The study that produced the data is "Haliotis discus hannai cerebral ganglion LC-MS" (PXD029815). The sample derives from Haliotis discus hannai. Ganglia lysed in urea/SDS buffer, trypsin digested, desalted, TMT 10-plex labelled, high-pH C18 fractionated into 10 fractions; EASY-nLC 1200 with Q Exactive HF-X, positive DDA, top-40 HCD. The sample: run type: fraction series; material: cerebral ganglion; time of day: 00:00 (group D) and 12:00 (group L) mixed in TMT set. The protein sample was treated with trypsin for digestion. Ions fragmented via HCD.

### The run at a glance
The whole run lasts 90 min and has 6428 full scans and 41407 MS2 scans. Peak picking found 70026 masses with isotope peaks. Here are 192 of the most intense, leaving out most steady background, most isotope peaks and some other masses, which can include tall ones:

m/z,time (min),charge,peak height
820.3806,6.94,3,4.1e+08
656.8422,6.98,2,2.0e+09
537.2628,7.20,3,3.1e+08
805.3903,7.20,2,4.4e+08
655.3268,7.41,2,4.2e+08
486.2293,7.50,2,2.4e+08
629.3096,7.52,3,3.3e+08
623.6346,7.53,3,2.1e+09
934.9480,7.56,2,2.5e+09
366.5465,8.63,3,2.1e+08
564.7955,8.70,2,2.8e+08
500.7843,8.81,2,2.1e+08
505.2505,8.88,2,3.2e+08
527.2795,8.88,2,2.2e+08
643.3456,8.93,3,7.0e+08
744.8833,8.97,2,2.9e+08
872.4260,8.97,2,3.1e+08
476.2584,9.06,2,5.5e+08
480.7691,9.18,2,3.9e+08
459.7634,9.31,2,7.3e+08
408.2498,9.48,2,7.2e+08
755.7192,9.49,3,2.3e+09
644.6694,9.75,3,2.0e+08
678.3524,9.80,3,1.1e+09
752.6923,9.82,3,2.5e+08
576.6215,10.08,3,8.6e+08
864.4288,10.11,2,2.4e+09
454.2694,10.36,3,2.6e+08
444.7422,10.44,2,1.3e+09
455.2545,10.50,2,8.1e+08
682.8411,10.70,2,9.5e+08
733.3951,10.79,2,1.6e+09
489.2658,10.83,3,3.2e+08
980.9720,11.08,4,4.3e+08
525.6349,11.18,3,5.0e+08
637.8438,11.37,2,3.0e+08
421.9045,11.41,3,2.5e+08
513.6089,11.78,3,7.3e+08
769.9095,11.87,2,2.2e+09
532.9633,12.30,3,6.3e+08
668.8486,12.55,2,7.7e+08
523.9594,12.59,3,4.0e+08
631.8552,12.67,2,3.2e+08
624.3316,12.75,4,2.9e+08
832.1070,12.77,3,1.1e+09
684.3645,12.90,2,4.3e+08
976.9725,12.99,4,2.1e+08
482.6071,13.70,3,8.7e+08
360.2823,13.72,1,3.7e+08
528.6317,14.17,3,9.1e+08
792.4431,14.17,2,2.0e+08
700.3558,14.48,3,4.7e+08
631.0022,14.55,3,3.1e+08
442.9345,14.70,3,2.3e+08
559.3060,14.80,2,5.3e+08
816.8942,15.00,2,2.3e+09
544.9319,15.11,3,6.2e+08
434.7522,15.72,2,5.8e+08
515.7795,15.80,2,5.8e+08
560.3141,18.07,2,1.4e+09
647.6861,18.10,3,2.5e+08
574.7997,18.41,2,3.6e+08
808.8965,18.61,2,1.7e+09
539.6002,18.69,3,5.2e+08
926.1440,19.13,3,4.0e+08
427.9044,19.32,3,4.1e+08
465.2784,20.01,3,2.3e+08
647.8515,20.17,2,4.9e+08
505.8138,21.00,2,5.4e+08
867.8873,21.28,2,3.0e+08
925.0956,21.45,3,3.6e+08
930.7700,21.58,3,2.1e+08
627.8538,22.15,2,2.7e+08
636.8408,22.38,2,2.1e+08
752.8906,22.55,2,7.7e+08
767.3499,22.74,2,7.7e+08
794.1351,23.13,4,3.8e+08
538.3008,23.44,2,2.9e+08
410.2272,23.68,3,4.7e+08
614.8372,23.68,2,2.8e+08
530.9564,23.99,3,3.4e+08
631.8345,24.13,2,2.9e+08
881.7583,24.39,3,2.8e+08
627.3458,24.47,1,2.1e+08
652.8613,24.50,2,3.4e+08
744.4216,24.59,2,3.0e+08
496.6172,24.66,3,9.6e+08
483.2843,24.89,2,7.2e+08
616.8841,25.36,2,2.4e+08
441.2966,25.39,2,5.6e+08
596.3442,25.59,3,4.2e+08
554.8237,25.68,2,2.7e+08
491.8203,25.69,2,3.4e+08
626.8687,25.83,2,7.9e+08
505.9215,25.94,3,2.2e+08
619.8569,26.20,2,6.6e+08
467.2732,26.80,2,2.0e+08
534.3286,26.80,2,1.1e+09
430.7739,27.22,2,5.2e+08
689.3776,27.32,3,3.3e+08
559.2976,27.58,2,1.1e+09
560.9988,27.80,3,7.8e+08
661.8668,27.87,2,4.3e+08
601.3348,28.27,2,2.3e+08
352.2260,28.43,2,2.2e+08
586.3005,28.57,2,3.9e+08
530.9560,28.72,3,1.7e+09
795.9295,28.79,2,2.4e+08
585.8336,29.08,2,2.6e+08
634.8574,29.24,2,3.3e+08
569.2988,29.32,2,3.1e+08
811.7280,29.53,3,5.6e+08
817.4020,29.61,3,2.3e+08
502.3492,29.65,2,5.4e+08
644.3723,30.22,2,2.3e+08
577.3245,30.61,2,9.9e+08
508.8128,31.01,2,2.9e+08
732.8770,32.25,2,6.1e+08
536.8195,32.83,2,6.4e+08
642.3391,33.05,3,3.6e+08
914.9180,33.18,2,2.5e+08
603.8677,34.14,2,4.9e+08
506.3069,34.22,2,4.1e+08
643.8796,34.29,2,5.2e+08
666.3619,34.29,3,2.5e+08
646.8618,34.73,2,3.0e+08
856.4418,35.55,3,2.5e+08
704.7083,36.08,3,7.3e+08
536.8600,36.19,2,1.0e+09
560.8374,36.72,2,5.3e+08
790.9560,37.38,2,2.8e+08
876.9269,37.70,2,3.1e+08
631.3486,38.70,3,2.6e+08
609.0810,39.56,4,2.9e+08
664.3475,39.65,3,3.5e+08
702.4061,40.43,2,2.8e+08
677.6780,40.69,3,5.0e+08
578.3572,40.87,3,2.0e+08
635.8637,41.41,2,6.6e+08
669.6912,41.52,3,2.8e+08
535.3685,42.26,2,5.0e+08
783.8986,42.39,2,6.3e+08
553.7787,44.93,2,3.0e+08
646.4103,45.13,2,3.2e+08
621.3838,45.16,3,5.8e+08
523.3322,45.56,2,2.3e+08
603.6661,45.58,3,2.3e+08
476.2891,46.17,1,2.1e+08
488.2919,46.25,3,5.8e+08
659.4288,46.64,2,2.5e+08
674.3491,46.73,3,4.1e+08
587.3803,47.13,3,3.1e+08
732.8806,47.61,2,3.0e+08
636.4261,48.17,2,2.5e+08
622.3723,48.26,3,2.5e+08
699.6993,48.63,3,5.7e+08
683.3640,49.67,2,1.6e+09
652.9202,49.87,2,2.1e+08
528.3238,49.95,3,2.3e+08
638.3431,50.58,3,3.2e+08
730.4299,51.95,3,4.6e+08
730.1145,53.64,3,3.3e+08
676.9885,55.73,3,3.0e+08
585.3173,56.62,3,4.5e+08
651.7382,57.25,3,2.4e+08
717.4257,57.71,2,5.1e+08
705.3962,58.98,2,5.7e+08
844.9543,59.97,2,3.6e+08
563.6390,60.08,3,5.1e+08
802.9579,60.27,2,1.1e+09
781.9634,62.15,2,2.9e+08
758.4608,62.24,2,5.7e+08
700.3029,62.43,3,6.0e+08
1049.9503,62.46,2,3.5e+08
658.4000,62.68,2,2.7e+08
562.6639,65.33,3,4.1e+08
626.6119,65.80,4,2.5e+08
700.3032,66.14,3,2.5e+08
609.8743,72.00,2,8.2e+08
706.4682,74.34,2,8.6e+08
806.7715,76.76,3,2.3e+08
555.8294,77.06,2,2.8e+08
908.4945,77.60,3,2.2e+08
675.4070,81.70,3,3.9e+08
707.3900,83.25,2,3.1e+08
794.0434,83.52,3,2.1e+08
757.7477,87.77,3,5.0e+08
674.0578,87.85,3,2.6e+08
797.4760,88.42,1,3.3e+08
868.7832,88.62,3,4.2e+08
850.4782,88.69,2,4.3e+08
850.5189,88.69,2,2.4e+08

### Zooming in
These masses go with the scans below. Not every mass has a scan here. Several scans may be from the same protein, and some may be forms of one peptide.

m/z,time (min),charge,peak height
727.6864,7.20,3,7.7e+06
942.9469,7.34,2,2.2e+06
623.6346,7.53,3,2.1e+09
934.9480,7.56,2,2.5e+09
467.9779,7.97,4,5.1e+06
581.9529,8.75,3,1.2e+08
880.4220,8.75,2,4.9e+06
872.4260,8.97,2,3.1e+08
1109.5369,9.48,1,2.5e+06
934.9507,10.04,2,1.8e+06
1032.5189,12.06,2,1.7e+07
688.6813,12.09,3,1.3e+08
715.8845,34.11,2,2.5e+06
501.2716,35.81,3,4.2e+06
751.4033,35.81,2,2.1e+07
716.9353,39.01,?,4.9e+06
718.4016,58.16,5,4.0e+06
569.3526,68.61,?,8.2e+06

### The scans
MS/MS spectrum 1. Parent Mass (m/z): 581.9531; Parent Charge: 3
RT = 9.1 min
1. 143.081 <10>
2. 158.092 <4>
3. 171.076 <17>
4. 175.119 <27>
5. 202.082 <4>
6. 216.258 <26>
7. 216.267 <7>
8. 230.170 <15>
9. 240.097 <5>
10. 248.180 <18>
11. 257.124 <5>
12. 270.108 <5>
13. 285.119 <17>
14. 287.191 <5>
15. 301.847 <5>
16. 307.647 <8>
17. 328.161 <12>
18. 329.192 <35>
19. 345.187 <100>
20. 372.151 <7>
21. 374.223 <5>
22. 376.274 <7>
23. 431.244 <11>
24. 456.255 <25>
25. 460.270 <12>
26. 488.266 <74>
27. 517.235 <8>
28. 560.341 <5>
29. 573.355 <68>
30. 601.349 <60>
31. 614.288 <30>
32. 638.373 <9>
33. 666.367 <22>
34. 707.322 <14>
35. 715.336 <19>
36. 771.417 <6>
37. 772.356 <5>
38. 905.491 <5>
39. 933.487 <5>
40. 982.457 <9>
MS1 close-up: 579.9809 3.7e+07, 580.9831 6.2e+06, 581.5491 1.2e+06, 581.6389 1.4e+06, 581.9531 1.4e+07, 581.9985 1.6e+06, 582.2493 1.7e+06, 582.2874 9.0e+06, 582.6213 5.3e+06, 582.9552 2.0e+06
Candidate sequences:
1. (tmt)-GSGGIP(ox)GNSGTPGDP(ox)GR [70%]
Protein: Type I collagen (A0A3G1ZIU1, Haliotis discus), if the peptide is right
Peaks accounted for:
ion	m/z
int(P(ox)G-CO)	143.081
y1-NH3	158.092
int(P(ox)G)	171.076
y1	175.119
int(NS)	202.082
tag ion	230.170
int(PGD)	270.108
int(P(ox)GN)	285.119
b1	287.191
y6++	307.647
y3-NH3	328.161
y3	345.187
int(P(ox)GNS)	372.151
b2	374.223
b3	431.244
a4	460.270
b4	488.266
y5	517.235
a5	573.355
b5	601.349
y6	614.288
y7	715.336
b7	771.417
y8	772.356

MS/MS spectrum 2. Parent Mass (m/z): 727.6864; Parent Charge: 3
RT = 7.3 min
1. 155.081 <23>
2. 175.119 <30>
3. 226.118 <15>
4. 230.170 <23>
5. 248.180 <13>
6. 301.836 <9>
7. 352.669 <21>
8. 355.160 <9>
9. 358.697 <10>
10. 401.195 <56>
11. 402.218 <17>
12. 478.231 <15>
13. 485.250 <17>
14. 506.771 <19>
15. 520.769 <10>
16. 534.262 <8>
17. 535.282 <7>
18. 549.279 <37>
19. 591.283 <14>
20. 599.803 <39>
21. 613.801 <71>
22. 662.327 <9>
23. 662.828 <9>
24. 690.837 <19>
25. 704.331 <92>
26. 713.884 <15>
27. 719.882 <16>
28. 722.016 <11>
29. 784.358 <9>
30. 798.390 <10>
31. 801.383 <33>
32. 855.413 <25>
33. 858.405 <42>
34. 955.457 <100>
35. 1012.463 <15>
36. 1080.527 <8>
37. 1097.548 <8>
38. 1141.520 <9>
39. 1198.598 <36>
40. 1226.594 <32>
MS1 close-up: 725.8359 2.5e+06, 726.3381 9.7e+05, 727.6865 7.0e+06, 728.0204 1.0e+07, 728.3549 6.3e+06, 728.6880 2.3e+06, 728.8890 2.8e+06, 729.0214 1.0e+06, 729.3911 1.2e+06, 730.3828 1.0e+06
Candidate sequences:
1. (tmt)-GDRGEAGPAGEPGPP(ox)GSSGQR [90%]
Protein: Type I collagen (A0A3G1ZIU1, Haliotis discus)
Peaks accounted for:
ion	m/z
int(GP)	155.081
y1	175.119
int(AGP)	226.118
tag ion	230.170
y7++	352.669
int(EAGP)	355.160
y8++	401.195
b2	402.218
y10++	478.231
b8++	485.250
b9++	520.769
y5	534.262
b10++	549.279
y6	591.283
b11++	613.801
b12++	662.327
b12++ M+1	662.828
b13++	690.837
y7	704.331
precursor-NH3+++	722.016
y8-NH3	784.358
b6-NH3	798.390
y8	801.383
b7-NH3	855.413
y9	858.405
y10	955.457
b10-NH3	1080.527
b10	1097.548
y12	1141.520
a11	1198.598
b11	1226.594

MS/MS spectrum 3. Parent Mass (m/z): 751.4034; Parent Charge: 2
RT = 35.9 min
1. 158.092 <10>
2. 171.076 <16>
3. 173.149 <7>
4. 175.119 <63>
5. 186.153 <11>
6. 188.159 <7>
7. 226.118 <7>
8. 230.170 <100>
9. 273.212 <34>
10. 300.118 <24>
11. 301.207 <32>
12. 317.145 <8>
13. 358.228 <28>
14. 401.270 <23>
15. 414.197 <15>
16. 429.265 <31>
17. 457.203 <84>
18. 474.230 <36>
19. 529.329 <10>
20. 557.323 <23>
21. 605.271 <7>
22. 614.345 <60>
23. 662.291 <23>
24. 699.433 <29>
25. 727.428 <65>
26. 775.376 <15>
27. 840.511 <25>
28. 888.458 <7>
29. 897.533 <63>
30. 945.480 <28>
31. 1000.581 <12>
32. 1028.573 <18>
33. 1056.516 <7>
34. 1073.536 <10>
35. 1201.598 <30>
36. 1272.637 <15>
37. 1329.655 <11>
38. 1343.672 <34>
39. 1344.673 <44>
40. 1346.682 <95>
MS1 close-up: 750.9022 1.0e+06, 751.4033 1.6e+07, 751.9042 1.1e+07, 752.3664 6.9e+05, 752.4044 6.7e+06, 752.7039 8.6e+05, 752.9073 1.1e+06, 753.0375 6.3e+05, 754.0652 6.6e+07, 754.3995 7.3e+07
Candidate sequences:
1. (tmt)-AGAQGLIGMP(ox)GER [99%]
Protein: Type I collagen (A0A3G1ZIU1, Haliotis discus)
Peaks accounted for:
ion	m/z
y1-NH3	158.092
int(P(ox)G)	171.076
y1	175.119
tag ion	230.170
a1	273.212
int(P(ox)GE)	300.118
b1	301.207
b2	358.228
a3	401.270
b3	429.265
y4-NH3	457.203
y4	474.230
a4	529.329
b4	557.323
y5	605.271
b5	614.345
y6	662.291
a6	699.433
b6	727.428
y7	775.376
b7	840.511
y8	888.458
b8	897.533
y9	945.480
a9	1000.581
b9	1028.573
y10-NH3	1056.516
y10	1073.536
y12	1201.598

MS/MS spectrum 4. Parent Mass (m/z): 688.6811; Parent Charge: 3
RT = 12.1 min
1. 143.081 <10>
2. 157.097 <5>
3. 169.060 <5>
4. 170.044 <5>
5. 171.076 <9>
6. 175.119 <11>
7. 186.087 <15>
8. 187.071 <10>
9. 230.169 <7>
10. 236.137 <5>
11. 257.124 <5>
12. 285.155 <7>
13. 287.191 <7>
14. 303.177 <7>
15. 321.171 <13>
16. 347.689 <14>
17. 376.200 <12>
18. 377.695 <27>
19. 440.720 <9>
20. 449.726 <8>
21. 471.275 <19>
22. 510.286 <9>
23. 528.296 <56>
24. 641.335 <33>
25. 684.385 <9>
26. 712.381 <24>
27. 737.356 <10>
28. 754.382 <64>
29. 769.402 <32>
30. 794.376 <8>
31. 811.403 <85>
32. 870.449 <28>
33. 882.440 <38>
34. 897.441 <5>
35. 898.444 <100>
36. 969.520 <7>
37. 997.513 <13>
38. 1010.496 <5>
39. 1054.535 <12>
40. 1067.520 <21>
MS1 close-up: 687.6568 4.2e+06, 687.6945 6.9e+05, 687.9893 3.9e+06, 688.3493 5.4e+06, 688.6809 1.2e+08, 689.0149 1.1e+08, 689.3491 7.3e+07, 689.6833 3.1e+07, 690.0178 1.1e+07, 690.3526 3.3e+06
Candidate sequences:
1. (tmt)-GPSGPSGEVGQAGP(ox)PGP(ox)AGAR [65%]
2. (tmt)-GPSGPSGEVGQAGPP(ox)GP(ox)AGAR [5%]
Protein: Type I collagen (A0A3G1ZIU1, Haliotis discus), if the peptide is right
Peaks accounted for, assuming the first:
ion	m/z
int(GP(ox)-CO)	143.081
int(VG)	157.097
int(GE-H2O)	169.060
int(GP(ox))	171.076
y1	175.119
int(GQ)	186.087
int(GE)	187.071
tag ion	230.169
int(GQA)	257.124
int(VGQ)	285.155
b1	287.191
y3	303.177
y7++	321.171
y8++	377.695
b3	471.275
b4-H2O	510.286
b4	528.296
y7	641.335
a6	684.385
b6	712.381
y8-NH3	737.356
y8	754.382
b7	769.402
y9-NH3	794.376
y9	811.403
a8	870.449
y10	882.440
b8	898.444
a9	969.520
b9	997.513
y11	1010.496
b10	1054.535
y12	1067.520

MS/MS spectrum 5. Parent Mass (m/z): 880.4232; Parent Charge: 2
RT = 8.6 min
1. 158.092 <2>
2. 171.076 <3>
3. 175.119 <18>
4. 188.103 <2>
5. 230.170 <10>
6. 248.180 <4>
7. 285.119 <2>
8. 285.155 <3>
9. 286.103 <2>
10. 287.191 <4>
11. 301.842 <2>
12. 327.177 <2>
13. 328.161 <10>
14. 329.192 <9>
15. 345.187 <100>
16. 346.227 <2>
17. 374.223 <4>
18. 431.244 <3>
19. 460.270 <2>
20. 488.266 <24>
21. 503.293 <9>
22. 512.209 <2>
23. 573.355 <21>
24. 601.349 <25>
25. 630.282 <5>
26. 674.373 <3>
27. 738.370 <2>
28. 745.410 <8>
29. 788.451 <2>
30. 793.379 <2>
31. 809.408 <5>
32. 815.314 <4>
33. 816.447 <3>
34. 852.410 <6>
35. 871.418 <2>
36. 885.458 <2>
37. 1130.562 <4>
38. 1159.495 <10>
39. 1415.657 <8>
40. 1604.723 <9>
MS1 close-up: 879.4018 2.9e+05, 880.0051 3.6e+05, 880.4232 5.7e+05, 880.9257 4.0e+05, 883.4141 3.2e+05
Candidate sequences:
1. (tmt)-GSGGIP(ox)GNSGTP(ox)GDP(ox)GR [70%]
Protein: Type I collagen (A0A3G1ZIU1, Haliotis discus), if the peptide is right
Peaks accounted for:
ion	m/z
y1-NH3	158.092
int(P(ox)G)	171.076
y1	175.119
tag ion	230.170
int(P(ox)GN)	285.119
int(P(ox)GD)	286.103
b1	287.191
y3-H2O	327.177
y3-NH3	328.161
y3	345.187
a2	346.227
b2	374.223
b3	431.244
a4	460.270
b4	488.266
a5	573.355
b5	601.349
y6	630.282
precursor-H2O++	871.418
b8	885.458
b11	1130.562
y12	1159.495
b14	1415.657

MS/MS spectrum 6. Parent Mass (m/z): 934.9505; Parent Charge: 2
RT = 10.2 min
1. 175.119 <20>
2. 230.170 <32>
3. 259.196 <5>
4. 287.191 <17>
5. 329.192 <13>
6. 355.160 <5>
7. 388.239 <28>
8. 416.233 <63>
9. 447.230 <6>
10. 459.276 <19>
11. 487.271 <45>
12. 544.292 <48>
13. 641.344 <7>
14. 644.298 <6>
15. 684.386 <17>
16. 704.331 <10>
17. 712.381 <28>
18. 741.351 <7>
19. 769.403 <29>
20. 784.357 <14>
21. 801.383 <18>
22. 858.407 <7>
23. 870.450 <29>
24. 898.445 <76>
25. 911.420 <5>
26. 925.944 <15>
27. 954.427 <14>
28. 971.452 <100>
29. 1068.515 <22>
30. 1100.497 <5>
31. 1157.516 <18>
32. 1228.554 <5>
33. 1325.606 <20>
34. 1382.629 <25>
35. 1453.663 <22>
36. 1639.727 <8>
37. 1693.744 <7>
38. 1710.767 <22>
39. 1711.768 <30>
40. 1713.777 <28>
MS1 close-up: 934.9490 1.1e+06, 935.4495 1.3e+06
Against scan 2, the neutral mass is about 312.15 Da lighter. Recurring here: scan 2's y1, y7, y8 and y9.
Candidate sequences:
1. (tmt)-GEAGPAGEP(ox)GPP(ox)GSSGQR [75%]
Protein: Type I collagen (A0A3G1ZIU1, Haliotis discus), if the peptide is right
Peaks accounted for:
ion	m/z
y1	175.119
tag ion	230.170
a1	259.196
b1	287.191
int(EAGP)	355.160
a2	388.239
b2	416.233
y4	447.230
a3	459.276
b3	487.271
b4	544.292
b5	641.344
a6	684.386
y7	704.331
b6	712.381
b7	769.403
y8-NH3	784.357
y8	801.383
y9	858.407
a8	870.450
b8	898.445
precursor-H2O++	925.944
y10-NH3	954.427
y10	971.452
b10	1068.515
y11	1100.497
y12	1157.516
y13	1228.554
y14	1325.606
y15	1382.629
y16	1453.663

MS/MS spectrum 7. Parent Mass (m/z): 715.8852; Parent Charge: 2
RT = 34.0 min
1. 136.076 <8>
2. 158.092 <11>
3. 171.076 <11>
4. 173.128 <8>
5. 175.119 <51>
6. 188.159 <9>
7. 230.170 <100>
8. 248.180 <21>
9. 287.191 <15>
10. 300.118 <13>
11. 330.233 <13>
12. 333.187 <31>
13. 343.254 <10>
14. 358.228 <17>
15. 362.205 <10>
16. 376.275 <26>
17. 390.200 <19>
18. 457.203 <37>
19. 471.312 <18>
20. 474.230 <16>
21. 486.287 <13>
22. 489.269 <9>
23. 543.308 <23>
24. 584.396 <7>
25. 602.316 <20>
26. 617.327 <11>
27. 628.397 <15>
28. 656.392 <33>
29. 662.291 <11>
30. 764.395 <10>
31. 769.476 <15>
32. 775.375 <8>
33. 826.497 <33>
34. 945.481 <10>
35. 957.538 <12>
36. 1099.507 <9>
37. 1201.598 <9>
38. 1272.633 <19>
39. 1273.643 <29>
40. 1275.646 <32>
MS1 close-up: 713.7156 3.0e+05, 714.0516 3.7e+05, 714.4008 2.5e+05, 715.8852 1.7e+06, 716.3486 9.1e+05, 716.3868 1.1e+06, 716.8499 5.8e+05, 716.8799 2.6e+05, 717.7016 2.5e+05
Relative to scan 3, the neutral mass is about 71.04 Da lighter. The peaks in common include that scan's y1, y4, y6, y7 and y9. Moved by the same mass: scan 3's b2 to 287.191 (b1 here), b3 to 358.228 (b2 here), b4 to 486.287 (b3 here), b5 to 543.308 (b4 here), b6 to 656.392 (b5 here).
Candidate sequences:
1. (tmt)-GAQGLIGMP(ox)GER [99%]
Protein: Type I collagen (A0A3G1ZIU1, Haliotis discus)
Peaks accounted for:
ion	m/z
y1-NH3	158.092
int(P(ox)G)	171.076
y1	175.119
tag ion	230.170
b1	287.191
int(P(ox)GE)	300.118
a2	330.233
b2	358.228
y4-NH3	457.203
y4	474.230
b3	486.287
b4	543.308
a5	628.397
b5	656.392
y6	662.291
b6	769.476
y7	775.375
b7	826.497
y9	945.481
b8	957.538

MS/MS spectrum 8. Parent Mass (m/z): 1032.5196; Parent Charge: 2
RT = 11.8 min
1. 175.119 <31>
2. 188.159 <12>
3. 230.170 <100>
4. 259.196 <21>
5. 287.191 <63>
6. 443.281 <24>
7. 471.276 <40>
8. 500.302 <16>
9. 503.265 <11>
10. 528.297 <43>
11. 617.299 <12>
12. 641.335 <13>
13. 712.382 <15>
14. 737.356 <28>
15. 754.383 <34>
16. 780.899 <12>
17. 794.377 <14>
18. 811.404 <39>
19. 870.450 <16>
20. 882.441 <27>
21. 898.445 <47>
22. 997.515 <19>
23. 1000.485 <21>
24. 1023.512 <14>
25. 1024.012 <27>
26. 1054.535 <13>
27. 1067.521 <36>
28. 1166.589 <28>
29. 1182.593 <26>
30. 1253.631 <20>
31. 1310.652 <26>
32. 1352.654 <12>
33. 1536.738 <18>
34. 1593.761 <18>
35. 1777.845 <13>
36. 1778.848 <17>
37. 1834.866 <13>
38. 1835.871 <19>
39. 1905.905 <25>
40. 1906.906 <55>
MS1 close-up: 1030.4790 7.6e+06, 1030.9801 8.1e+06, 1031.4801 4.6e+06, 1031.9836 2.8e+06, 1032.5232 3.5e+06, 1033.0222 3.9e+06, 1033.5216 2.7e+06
Candidate sequences:
1. (tmt)-GPSGPSGEVGQAGPP(ox)GP(ox)AGAR [40%]
2. (tmt)-GPSGPSGEVGQAGP(ox)PGP(ox)AGAR [30%]
Protein: Type I collagen (A0A3G1ZIU1, Haliotis discus), if the peptide is right
Peaks accounted for, assuming the first:
ion	m/z
y1	175.119
tag ion	230.170
a1	259.196
b1	287.191
a3	443.281
b3	471.276
a4	500.302
b4	528.297
b6	712.382
y8-NH3	737.356
y8	754.383
y9-NH3	794.377
y9	811.404
a8	870.450
y10	882.441
b8	898.445
b9	997.515
precursor-H2O++	1023.512
precursor-NH3++	1024.012
b10	1054.535
y12	1067.521
y13	1166.589
b11	1182.593
b12	1253.631
b13	1310.652
y15	1352.654
y17	1536.738
y18	1593.761
y20	1777.845
y20 M+1	1778.848

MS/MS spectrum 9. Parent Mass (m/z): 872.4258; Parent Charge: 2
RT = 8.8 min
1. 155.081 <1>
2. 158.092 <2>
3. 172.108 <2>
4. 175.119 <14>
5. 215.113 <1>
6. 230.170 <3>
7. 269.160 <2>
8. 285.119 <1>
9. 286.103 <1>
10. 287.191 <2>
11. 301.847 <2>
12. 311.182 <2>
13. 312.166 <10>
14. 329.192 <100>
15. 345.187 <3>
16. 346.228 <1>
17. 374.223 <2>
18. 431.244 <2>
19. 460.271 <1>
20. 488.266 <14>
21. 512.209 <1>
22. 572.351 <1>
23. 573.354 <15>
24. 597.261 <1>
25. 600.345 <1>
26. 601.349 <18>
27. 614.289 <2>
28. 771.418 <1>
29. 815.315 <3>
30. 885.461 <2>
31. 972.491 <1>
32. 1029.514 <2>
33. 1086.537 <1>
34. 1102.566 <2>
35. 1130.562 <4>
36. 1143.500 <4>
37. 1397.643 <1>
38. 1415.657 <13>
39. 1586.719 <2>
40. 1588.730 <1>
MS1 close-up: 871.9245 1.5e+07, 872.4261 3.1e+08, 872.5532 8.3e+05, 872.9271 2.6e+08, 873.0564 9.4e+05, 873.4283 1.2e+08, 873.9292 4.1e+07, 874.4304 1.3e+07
Candidate sequences:
1. (tmt)-GSGGIP(ox)GNSGTP(ox)GDPGR [75%]
Protein: Type I collagen (A0A3G1ZIU1, Haliotis discus), if the peptide is right
Peaks accounted for:
ion	m/z
int(PG)	155.081
y1-NH3	158.092
y1	175.119
y2-NH3	215.113
tag ion	230.170
int(P(ox)GN)	285.119
int(P(ox)GD)	286.103
b1	287.191
y3-H2O	311.182
y3-NH3	312.166
y3	329.192
a2	346.228
b2	374.223
b3	431.244
a4	460.271
b4	488.266
a5	573.354
y6-NH3	597.261
b5	601.349
y6	614.289
b7	771.418
b8	885.461
b9	972.491
b10	1029.514
a11	1102.566
b11	1130.562
y12	1143.500
b14-H2O	1397.643
b14	1415.657

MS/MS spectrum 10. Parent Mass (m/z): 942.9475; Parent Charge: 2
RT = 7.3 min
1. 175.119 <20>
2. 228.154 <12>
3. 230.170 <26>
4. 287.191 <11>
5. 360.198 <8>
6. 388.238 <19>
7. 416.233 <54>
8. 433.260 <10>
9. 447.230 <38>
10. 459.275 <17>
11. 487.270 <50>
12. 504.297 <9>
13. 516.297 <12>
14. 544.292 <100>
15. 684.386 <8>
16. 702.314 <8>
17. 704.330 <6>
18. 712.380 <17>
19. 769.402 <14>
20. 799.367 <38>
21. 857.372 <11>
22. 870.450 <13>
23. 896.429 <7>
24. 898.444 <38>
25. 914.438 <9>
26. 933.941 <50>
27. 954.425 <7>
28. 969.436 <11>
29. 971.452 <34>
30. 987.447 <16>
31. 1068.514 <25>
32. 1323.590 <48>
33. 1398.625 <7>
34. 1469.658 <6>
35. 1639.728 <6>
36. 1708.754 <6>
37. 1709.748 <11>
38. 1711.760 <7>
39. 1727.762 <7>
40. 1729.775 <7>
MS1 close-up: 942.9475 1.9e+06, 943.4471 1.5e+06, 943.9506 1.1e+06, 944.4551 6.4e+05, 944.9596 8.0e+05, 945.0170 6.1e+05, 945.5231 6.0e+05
Candidate sequences:
1. (tmt)-GEAGPAGEP(ox)GP(ox)P(ox)GSSGQR [75%]
Protein: Type I collagen (A0A3G1ZIU1, Haliotis discus), if the peptide is right
Peaks accounted for:
ion	m/z
y1	175.119
tag ion	230.170
b1	287.191
y3	360.198
a2	388.238
b2	416.233
y4	447.230
a3	459.275
b3	487.270
a4	516.297
b4	544.292
a6	684.386
y7	704.330
b6	712.380
b7	769.402
y8-H2O	799.367
y9-NH3	857.372
a8	870.450
b8	898.444
precursor-H2O++	933.941
y10-H2O	969.436
y10	987.447
b10	1068.514
y14-H2O	1323.590
y15	1398.625
y16	1469.658

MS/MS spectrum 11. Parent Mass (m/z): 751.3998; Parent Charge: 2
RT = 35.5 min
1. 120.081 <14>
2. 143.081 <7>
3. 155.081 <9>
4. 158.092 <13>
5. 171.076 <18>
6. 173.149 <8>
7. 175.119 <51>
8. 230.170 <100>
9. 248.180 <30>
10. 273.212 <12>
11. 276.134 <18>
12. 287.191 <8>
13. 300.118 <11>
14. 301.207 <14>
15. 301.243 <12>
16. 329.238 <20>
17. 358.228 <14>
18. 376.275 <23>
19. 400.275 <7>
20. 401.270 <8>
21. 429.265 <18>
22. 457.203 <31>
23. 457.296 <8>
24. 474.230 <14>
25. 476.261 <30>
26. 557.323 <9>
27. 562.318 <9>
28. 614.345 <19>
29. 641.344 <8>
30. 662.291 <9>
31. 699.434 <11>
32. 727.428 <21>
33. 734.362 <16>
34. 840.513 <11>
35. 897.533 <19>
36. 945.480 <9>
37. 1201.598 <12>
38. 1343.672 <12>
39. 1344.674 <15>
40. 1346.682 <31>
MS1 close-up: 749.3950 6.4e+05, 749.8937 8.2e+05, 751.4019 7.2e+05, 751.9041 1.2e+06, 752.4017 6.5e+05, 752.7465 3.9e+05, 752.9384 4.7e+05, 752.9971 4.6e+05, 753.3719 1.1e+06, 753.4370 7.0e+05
Same precursor as scan 3 and at about the same time. Recurring here: that scan's b6, b7, b8, y1, y4, y6, y9 and y12.
Candidate sequences:
1. (tmt)-AGAQGLIGMP(ox)GER [99%]
Protein: Type I collagen (A0A3G1ZIU1, Haliotis discus)
Peaks accounted for:
ion	m/z
y1-NH3	158.092
y1	175.119
tag ion	230.170
a1	273.212
int(P(ox)GE)	300.118
b1	301.207
b2	358.228
a3	401.270
b3	429.265
y4-NH3	457.203
y4	474.230
b4	557.323
b5	614.345
y6	662.291
a6	699.434
b6	727.428
b7	840.513
b8	897.533
y9	945.480
y12	1201.598

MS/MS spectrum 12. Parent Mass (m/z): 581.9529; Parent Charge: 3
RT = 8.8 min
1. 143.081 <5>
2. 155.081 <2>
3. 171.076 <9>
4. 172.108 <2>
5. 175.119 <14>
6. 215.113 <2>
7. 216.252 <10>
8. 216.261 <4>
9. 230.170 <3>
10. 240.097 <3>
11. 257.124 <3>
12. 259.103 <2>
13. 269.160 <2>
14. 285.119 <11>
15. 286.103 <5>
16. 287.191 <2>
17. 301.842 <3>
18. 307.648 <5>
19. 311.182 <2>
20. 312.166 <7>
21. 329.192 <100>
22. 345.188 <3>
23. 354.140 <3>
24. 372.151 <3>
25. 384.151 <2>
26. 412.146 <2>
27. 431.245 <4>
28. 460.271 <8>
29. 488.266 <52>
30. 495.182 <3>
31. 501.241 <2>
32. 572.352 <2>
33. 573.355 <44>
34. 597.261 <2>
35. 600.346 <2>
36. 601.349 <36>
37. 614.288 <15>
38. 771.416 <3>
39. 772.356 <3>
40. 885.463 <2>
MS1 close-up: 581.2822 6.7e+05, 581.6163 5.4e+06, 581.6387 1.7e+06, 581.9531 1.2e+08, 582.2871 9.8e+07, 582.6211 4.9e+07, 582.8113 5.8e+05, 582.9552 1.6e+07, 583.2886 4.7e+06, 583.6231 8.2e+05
Candidate sequences:
1. (tmt)-GSGGIP(ox)GNSGTP(ox)GDPGR [75%]
Protein: Type I collagen (A0A3G1ZIU1, Haliotis discus), if the peptide is right
Peaks accounted for:
ion	m/z
int(P(ox)G-CO)	143.081
int(PG)	155.081
int(P(ox)G)	171.076
y1	175.119
y2-NH3	215.113
tag ion	230.170
int(GNS)	259.103
int(P(ox)GN)	285.119
int(P(ox)GD)	286.103
b1	287.191
y6++	307.648
y3-H2O	311.182
y3-NH3	312.166
y3	329.192
int(P(ox)GNS)	372.151
b3	431.245
a4	460.271
b4	488.266
y5	501.241
a5	573.355
y6-NH3	597.261
b5	601.349
y6	614.288
b7	771.416
y8	772.356
b8	885.463

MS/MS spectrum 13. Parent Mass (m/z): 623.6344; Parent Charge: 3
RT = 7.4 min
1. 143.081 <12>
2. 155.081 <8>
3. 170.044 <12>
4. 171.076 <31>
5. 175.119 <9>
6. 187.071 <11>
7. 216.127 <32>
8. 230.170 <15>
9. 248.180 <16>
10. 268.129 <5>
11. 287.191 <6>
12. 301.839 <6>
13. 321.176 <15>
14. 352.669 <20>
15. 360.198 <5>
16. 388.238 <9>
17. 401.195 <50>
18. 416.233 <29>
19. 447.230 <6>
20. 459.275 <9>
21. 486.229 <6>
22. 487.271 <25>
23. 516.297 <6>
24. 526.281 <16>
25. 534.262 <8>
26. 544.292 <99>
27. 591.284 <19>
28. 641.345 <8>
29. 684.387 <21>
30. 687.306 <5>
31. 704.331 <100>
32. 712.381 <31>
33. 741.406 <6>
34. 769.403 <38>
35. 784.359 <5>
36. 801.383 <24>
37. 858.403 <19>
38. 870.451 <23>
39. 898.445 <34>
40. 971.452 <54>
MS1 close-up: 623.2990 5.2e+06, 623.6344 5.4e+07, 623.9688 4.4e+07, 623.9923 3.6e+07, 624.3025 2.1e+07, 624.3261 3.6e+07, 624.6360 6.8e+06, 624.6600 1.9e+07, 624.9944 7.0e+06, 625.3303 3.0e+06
Compared with scan 2, the neutral mass is about 312.16 Da lighter. Shared peaks include that scan's y1, y5, y6, y7, y7++, y8, y8++ and y9.
Candidate sequences:
1. (tmt)-GEAGPAGEP(ox)GPP(ox)GSSGQR [90%]
Protein: Type I collagen (A0A3G1ZIU1, Haliotis discus)
Peaks accounted for:
ion	m/z
int(P(ox)G-CO)	143.081
int(GP)	155.081
int(P(ox)G)	171.076
y1	175.119
int(GE)	187.071
tag ion	230.170
int(P(ox)GP)	268.129
b1	287.191
y7++	352.669
y3	360.198
a2	388.238
y8++	401.195
b2	416.233
y4	447.230
a3	459.275
y10++	486.229
b3	487.271
a4	516.297
b4-H2O	526.281
y5	534.262
b4	544.292
y6	591.284
b5	641.345
a6	684.387
y7-NH3	687.306
y7	704.331
b6	712.381
a7	741.406
b7	769.403
y8-NH3	784.359
y8	801.383
y9	858.403
a8	870.451
b8	898.445
y10	971.452

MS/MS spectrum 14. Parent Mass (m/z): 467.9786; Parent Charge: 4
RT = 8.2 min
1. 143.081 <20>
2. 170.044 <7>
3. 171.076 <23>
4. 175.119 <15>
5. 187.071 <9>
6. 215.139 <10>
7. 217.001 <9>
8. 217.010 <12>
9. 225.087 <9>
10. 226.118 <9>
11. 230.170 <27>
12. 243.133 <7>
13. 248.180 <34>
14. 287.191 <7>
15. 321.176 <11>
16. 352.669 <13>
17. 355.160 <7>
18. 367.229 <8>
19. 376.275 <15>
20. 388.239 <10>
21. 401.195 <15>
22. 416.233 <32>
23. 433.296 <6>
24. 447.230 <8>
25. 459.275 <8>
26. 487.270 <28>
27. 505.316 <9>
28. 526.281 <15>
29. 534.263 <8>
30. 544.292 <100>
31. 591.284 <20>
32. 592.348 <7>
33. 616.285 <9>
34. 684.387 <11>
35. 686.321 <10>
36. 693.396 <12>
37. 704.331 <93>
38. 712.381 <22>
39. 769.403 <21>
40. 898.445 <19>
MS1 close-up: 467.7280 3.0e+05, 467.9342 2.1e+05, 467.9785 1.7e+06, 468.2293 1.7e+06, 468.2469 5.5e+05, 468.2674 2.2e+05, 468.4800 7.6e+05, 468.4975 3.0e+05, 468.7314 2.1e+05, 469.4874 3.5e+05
Same neutral mass as scan 13, at another charge. The peaks in common include that scan's b8, y1, y4, y5, y6, y7, y7++ and y8++.
Candidate sequences:
1. (tmt)-GEAGPAGEP(ox)GPP(ox)GSSGQR [70%]
Protein: Type I collagen (A0A3G1ZIU1, Haliotis discus), if the peptide is right
Peaks accounted for:
ion	m/z
int(P(ox)G-CO)	143.081
int(P(ox)G)	171.076
y1	175.119
int(GE)	187.071
int(AGP)	226.118
tag ion	230.170
b1	287.191
y7++	352.669
int(EAGP)	355.160
a2	388.239
y8++	401.195
b2	416.233
y4	447.230
a3	459.275
b3	487.270
b4-H2O	526.281
y5	534.263
b4	544.292
y6	591.284
a6	684.387
y7-H2O	686.321
y7	704.331
b6	712.381
b7	769.403
b8	898.445

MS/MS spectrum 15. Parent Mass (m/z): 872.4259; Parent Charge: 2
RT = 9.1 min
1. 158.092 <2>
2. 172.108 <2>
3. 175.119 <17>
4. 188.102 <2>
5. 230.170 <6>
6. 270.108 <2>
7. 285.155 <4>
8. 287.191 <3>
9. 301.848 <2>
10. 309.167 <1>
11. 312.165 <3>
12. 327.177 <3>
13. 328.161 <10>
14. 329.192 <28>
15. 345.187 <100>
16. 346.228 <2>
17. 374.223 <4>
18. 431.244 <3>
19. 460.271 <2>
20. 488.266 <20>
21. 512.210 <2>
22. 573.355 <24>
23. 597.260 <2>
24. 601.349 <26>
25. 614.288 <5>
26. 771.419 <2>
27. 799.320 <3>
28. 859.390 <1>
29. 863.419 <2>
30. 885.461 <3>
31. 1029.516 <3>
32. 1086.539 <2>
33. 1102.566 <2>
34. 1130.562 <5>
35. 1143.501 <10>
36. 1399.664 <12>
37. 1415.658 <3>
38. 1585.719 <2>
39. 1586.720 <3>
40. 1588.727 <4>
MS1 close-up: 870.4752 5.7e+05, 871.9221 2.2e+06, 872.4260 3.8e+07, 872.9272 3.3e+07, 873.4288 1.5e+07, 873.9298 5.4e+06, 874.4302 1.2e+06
Candidate sequences:
1. (tmt)-GSGGIP(ox)GNSGTPGDP(ox)GR [70%]
Protein: Type I collagen (A0A3G1ZIU1, Haliotis discus), if the peptide is right
Peaks accounted for:
ion	m/z
y1-NH3	158.092
y1	175.119
tag ion	230.170
int(PGD)	270.108
b1	287.191
y3-H2O	327.177
y3-NH3	328.161
y3	345.187
a2	346.228
b2	374.223
b3	431.244
a4	460.271
b4	488.266
a5	573.355
y6-NH3	597.260
b5	601.349
y6	614.288
b7	771.419
y9	859.390
precursor-H2O++	863.419
b8	885.461
b10	1029.516
a11	1102.566
b11	1130.562
y12	1143.501
b14	1399.664

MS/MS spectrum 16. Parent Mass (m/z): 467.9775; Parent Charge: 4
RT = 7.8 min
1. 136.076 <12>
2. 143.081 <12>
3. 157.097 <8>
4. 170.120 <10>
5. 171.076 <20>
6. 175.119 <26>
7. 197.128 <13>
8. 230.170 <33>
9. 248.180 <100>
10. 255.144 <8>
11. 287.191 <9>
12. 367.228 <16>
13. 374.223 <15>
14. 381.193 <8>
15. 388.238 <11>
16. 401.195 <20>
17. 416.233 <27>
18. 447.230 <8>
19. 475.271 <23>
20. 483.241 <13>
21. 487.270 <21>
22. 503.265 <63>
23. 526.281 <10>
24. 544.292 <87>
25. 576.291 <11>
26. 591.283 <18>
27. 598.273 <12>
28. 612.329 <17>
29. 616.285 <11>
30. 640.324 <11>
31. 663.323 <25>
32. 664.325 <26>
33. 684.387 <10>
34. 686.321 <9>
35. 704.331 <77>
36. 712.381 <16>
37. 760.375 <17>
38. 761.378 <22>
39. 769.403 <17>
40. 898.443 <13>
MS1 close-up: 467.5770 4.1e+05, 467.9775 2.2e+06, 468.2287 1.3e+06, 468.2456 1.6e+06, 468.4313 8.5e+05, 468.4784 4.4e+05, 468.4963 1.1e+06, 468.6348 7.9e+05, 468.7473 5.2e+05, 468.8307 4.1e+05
The same neutral mass as scan 13, in a different charge state and at about the same time. The peaks in common include that scan's b6, b7, b8, y1, y4, y6, y7 and y8++.
Candidate sequences:
1. (tmt)-GEAGPAGEP(ox)GPP(ox)GSSGQR [70%]
Protein: Type I collagen (A0A3G1ZIU1, Haliotis discus), if the peptide is right
Peaks accounted for:
ion	m/z
int(P(ox)G-CO)	143.081
int(P(ox)G)	171.076
y1	175.119
tag ion	230.170
b1	287.191
a2	388.238
y8++	401.195
b2	416.233
y4	447.230
b3	487.270
b4-H2O	526.281
b4	544.292
y6	591.283
a6	684.387
y7-H2O	686.321
y7	704.331
b6	712.381
b7	769.403
b8	898.443

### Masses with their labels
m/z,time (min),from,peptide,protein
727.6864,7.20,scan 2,(tmt)-GDRGEAGPAGEPGPP(ox)GSSGQR,Type I collagen (A0A3G1ZIU1)
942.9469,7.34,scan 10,(tmt)-GEAGPAGEP(ox)GP(ox)P(ox)GSSGQR (uncertain),"Type I collagen (A0A3G1ZIU1), if the peptide is right"
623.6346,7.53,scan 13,(tmt)-GEAGPAGEP(ox)GPP(ox)GSSGQR,Type I collagen (A0A3G1ZIU1)
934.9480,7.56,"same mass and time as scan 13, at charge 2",(tmt)-GEAGPAGEP(ox)GPP(ox)GSSGQR,Type I collagen (A0A3G1ZIU1)
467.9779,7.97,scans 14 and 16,(tmt)-GEAGPAGEP(ox)GPP(ox)GSSGQR (uncertain),"Type I collagen (A0A3G1ZIU1), if the peptide is right"
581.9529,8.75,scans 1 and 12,(tmt)-GSGGIP(ox)GNSGTP(ox)GDPGR (uncertain),"Type I collagen (A0A3G1ZIU1), if the peptide is right"
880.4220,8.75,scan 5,(tmt)-GSGGIP(ox)GNSGTP(ox)GDP(ox)GR (uncertain),"Type I collagen (A0A3G1ZIU1), if the peptide is right"
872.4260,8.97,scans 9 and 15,(tmt)-GSGGIP(ox)GNSGTP(ox)GDPGR (uncertain),"Type I collagen (A0A3G1ZIU1), if the peptide is right"
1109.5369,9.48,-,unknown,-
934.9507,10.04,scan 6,(tmt)-GEAGPAGEP(ox)GPP(ox)GSSGQR (uncertain),"Type I collagen (A0A3G1ZIU1), if the peptide is right"
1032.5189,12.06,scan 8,(tmt)-GPSGPSGEVGQAGPP(ox)GP(ox)AGAR (only a guess),"Type I collagen (A0A3G1ZIU1), if the peptide is right"
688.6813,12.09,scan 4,(tmt)-GPSGPSGEVGQAGP(ox)PGP(ox)AGAR (uncertain),"Type I collagen (A0A3G1ZIU1), if the peptide is right"
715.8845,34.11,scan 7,(tmt)-GAQGLIGMP(ox)GER,Type I collagen (A0A3G1ZIU1)
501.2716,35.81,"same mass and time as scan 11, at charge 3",(tmt)-AGAQGLIGMP(ox)GER,Type I collagen (A0A3G1ZIU1)
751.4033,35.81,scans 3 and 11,(tmt)-AGAQGLIGMP(ox)GER,Type I collagen (A0A3G1ZIU1)
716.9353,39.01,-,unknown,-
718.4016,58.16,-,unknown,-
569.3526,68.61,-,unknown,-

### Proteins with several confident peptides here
- Scans 2, 3, 7, 11 and 13: 4 peptides of Type I collagen (A0A3G1ZIU1, Haliotis discus). These scans cover residues 657-669 and 718-738 of its 1378 residues. Scans 1, 4, 5, 6, 8, 9, 10, 12, 14, 15 and 16 may belong here too.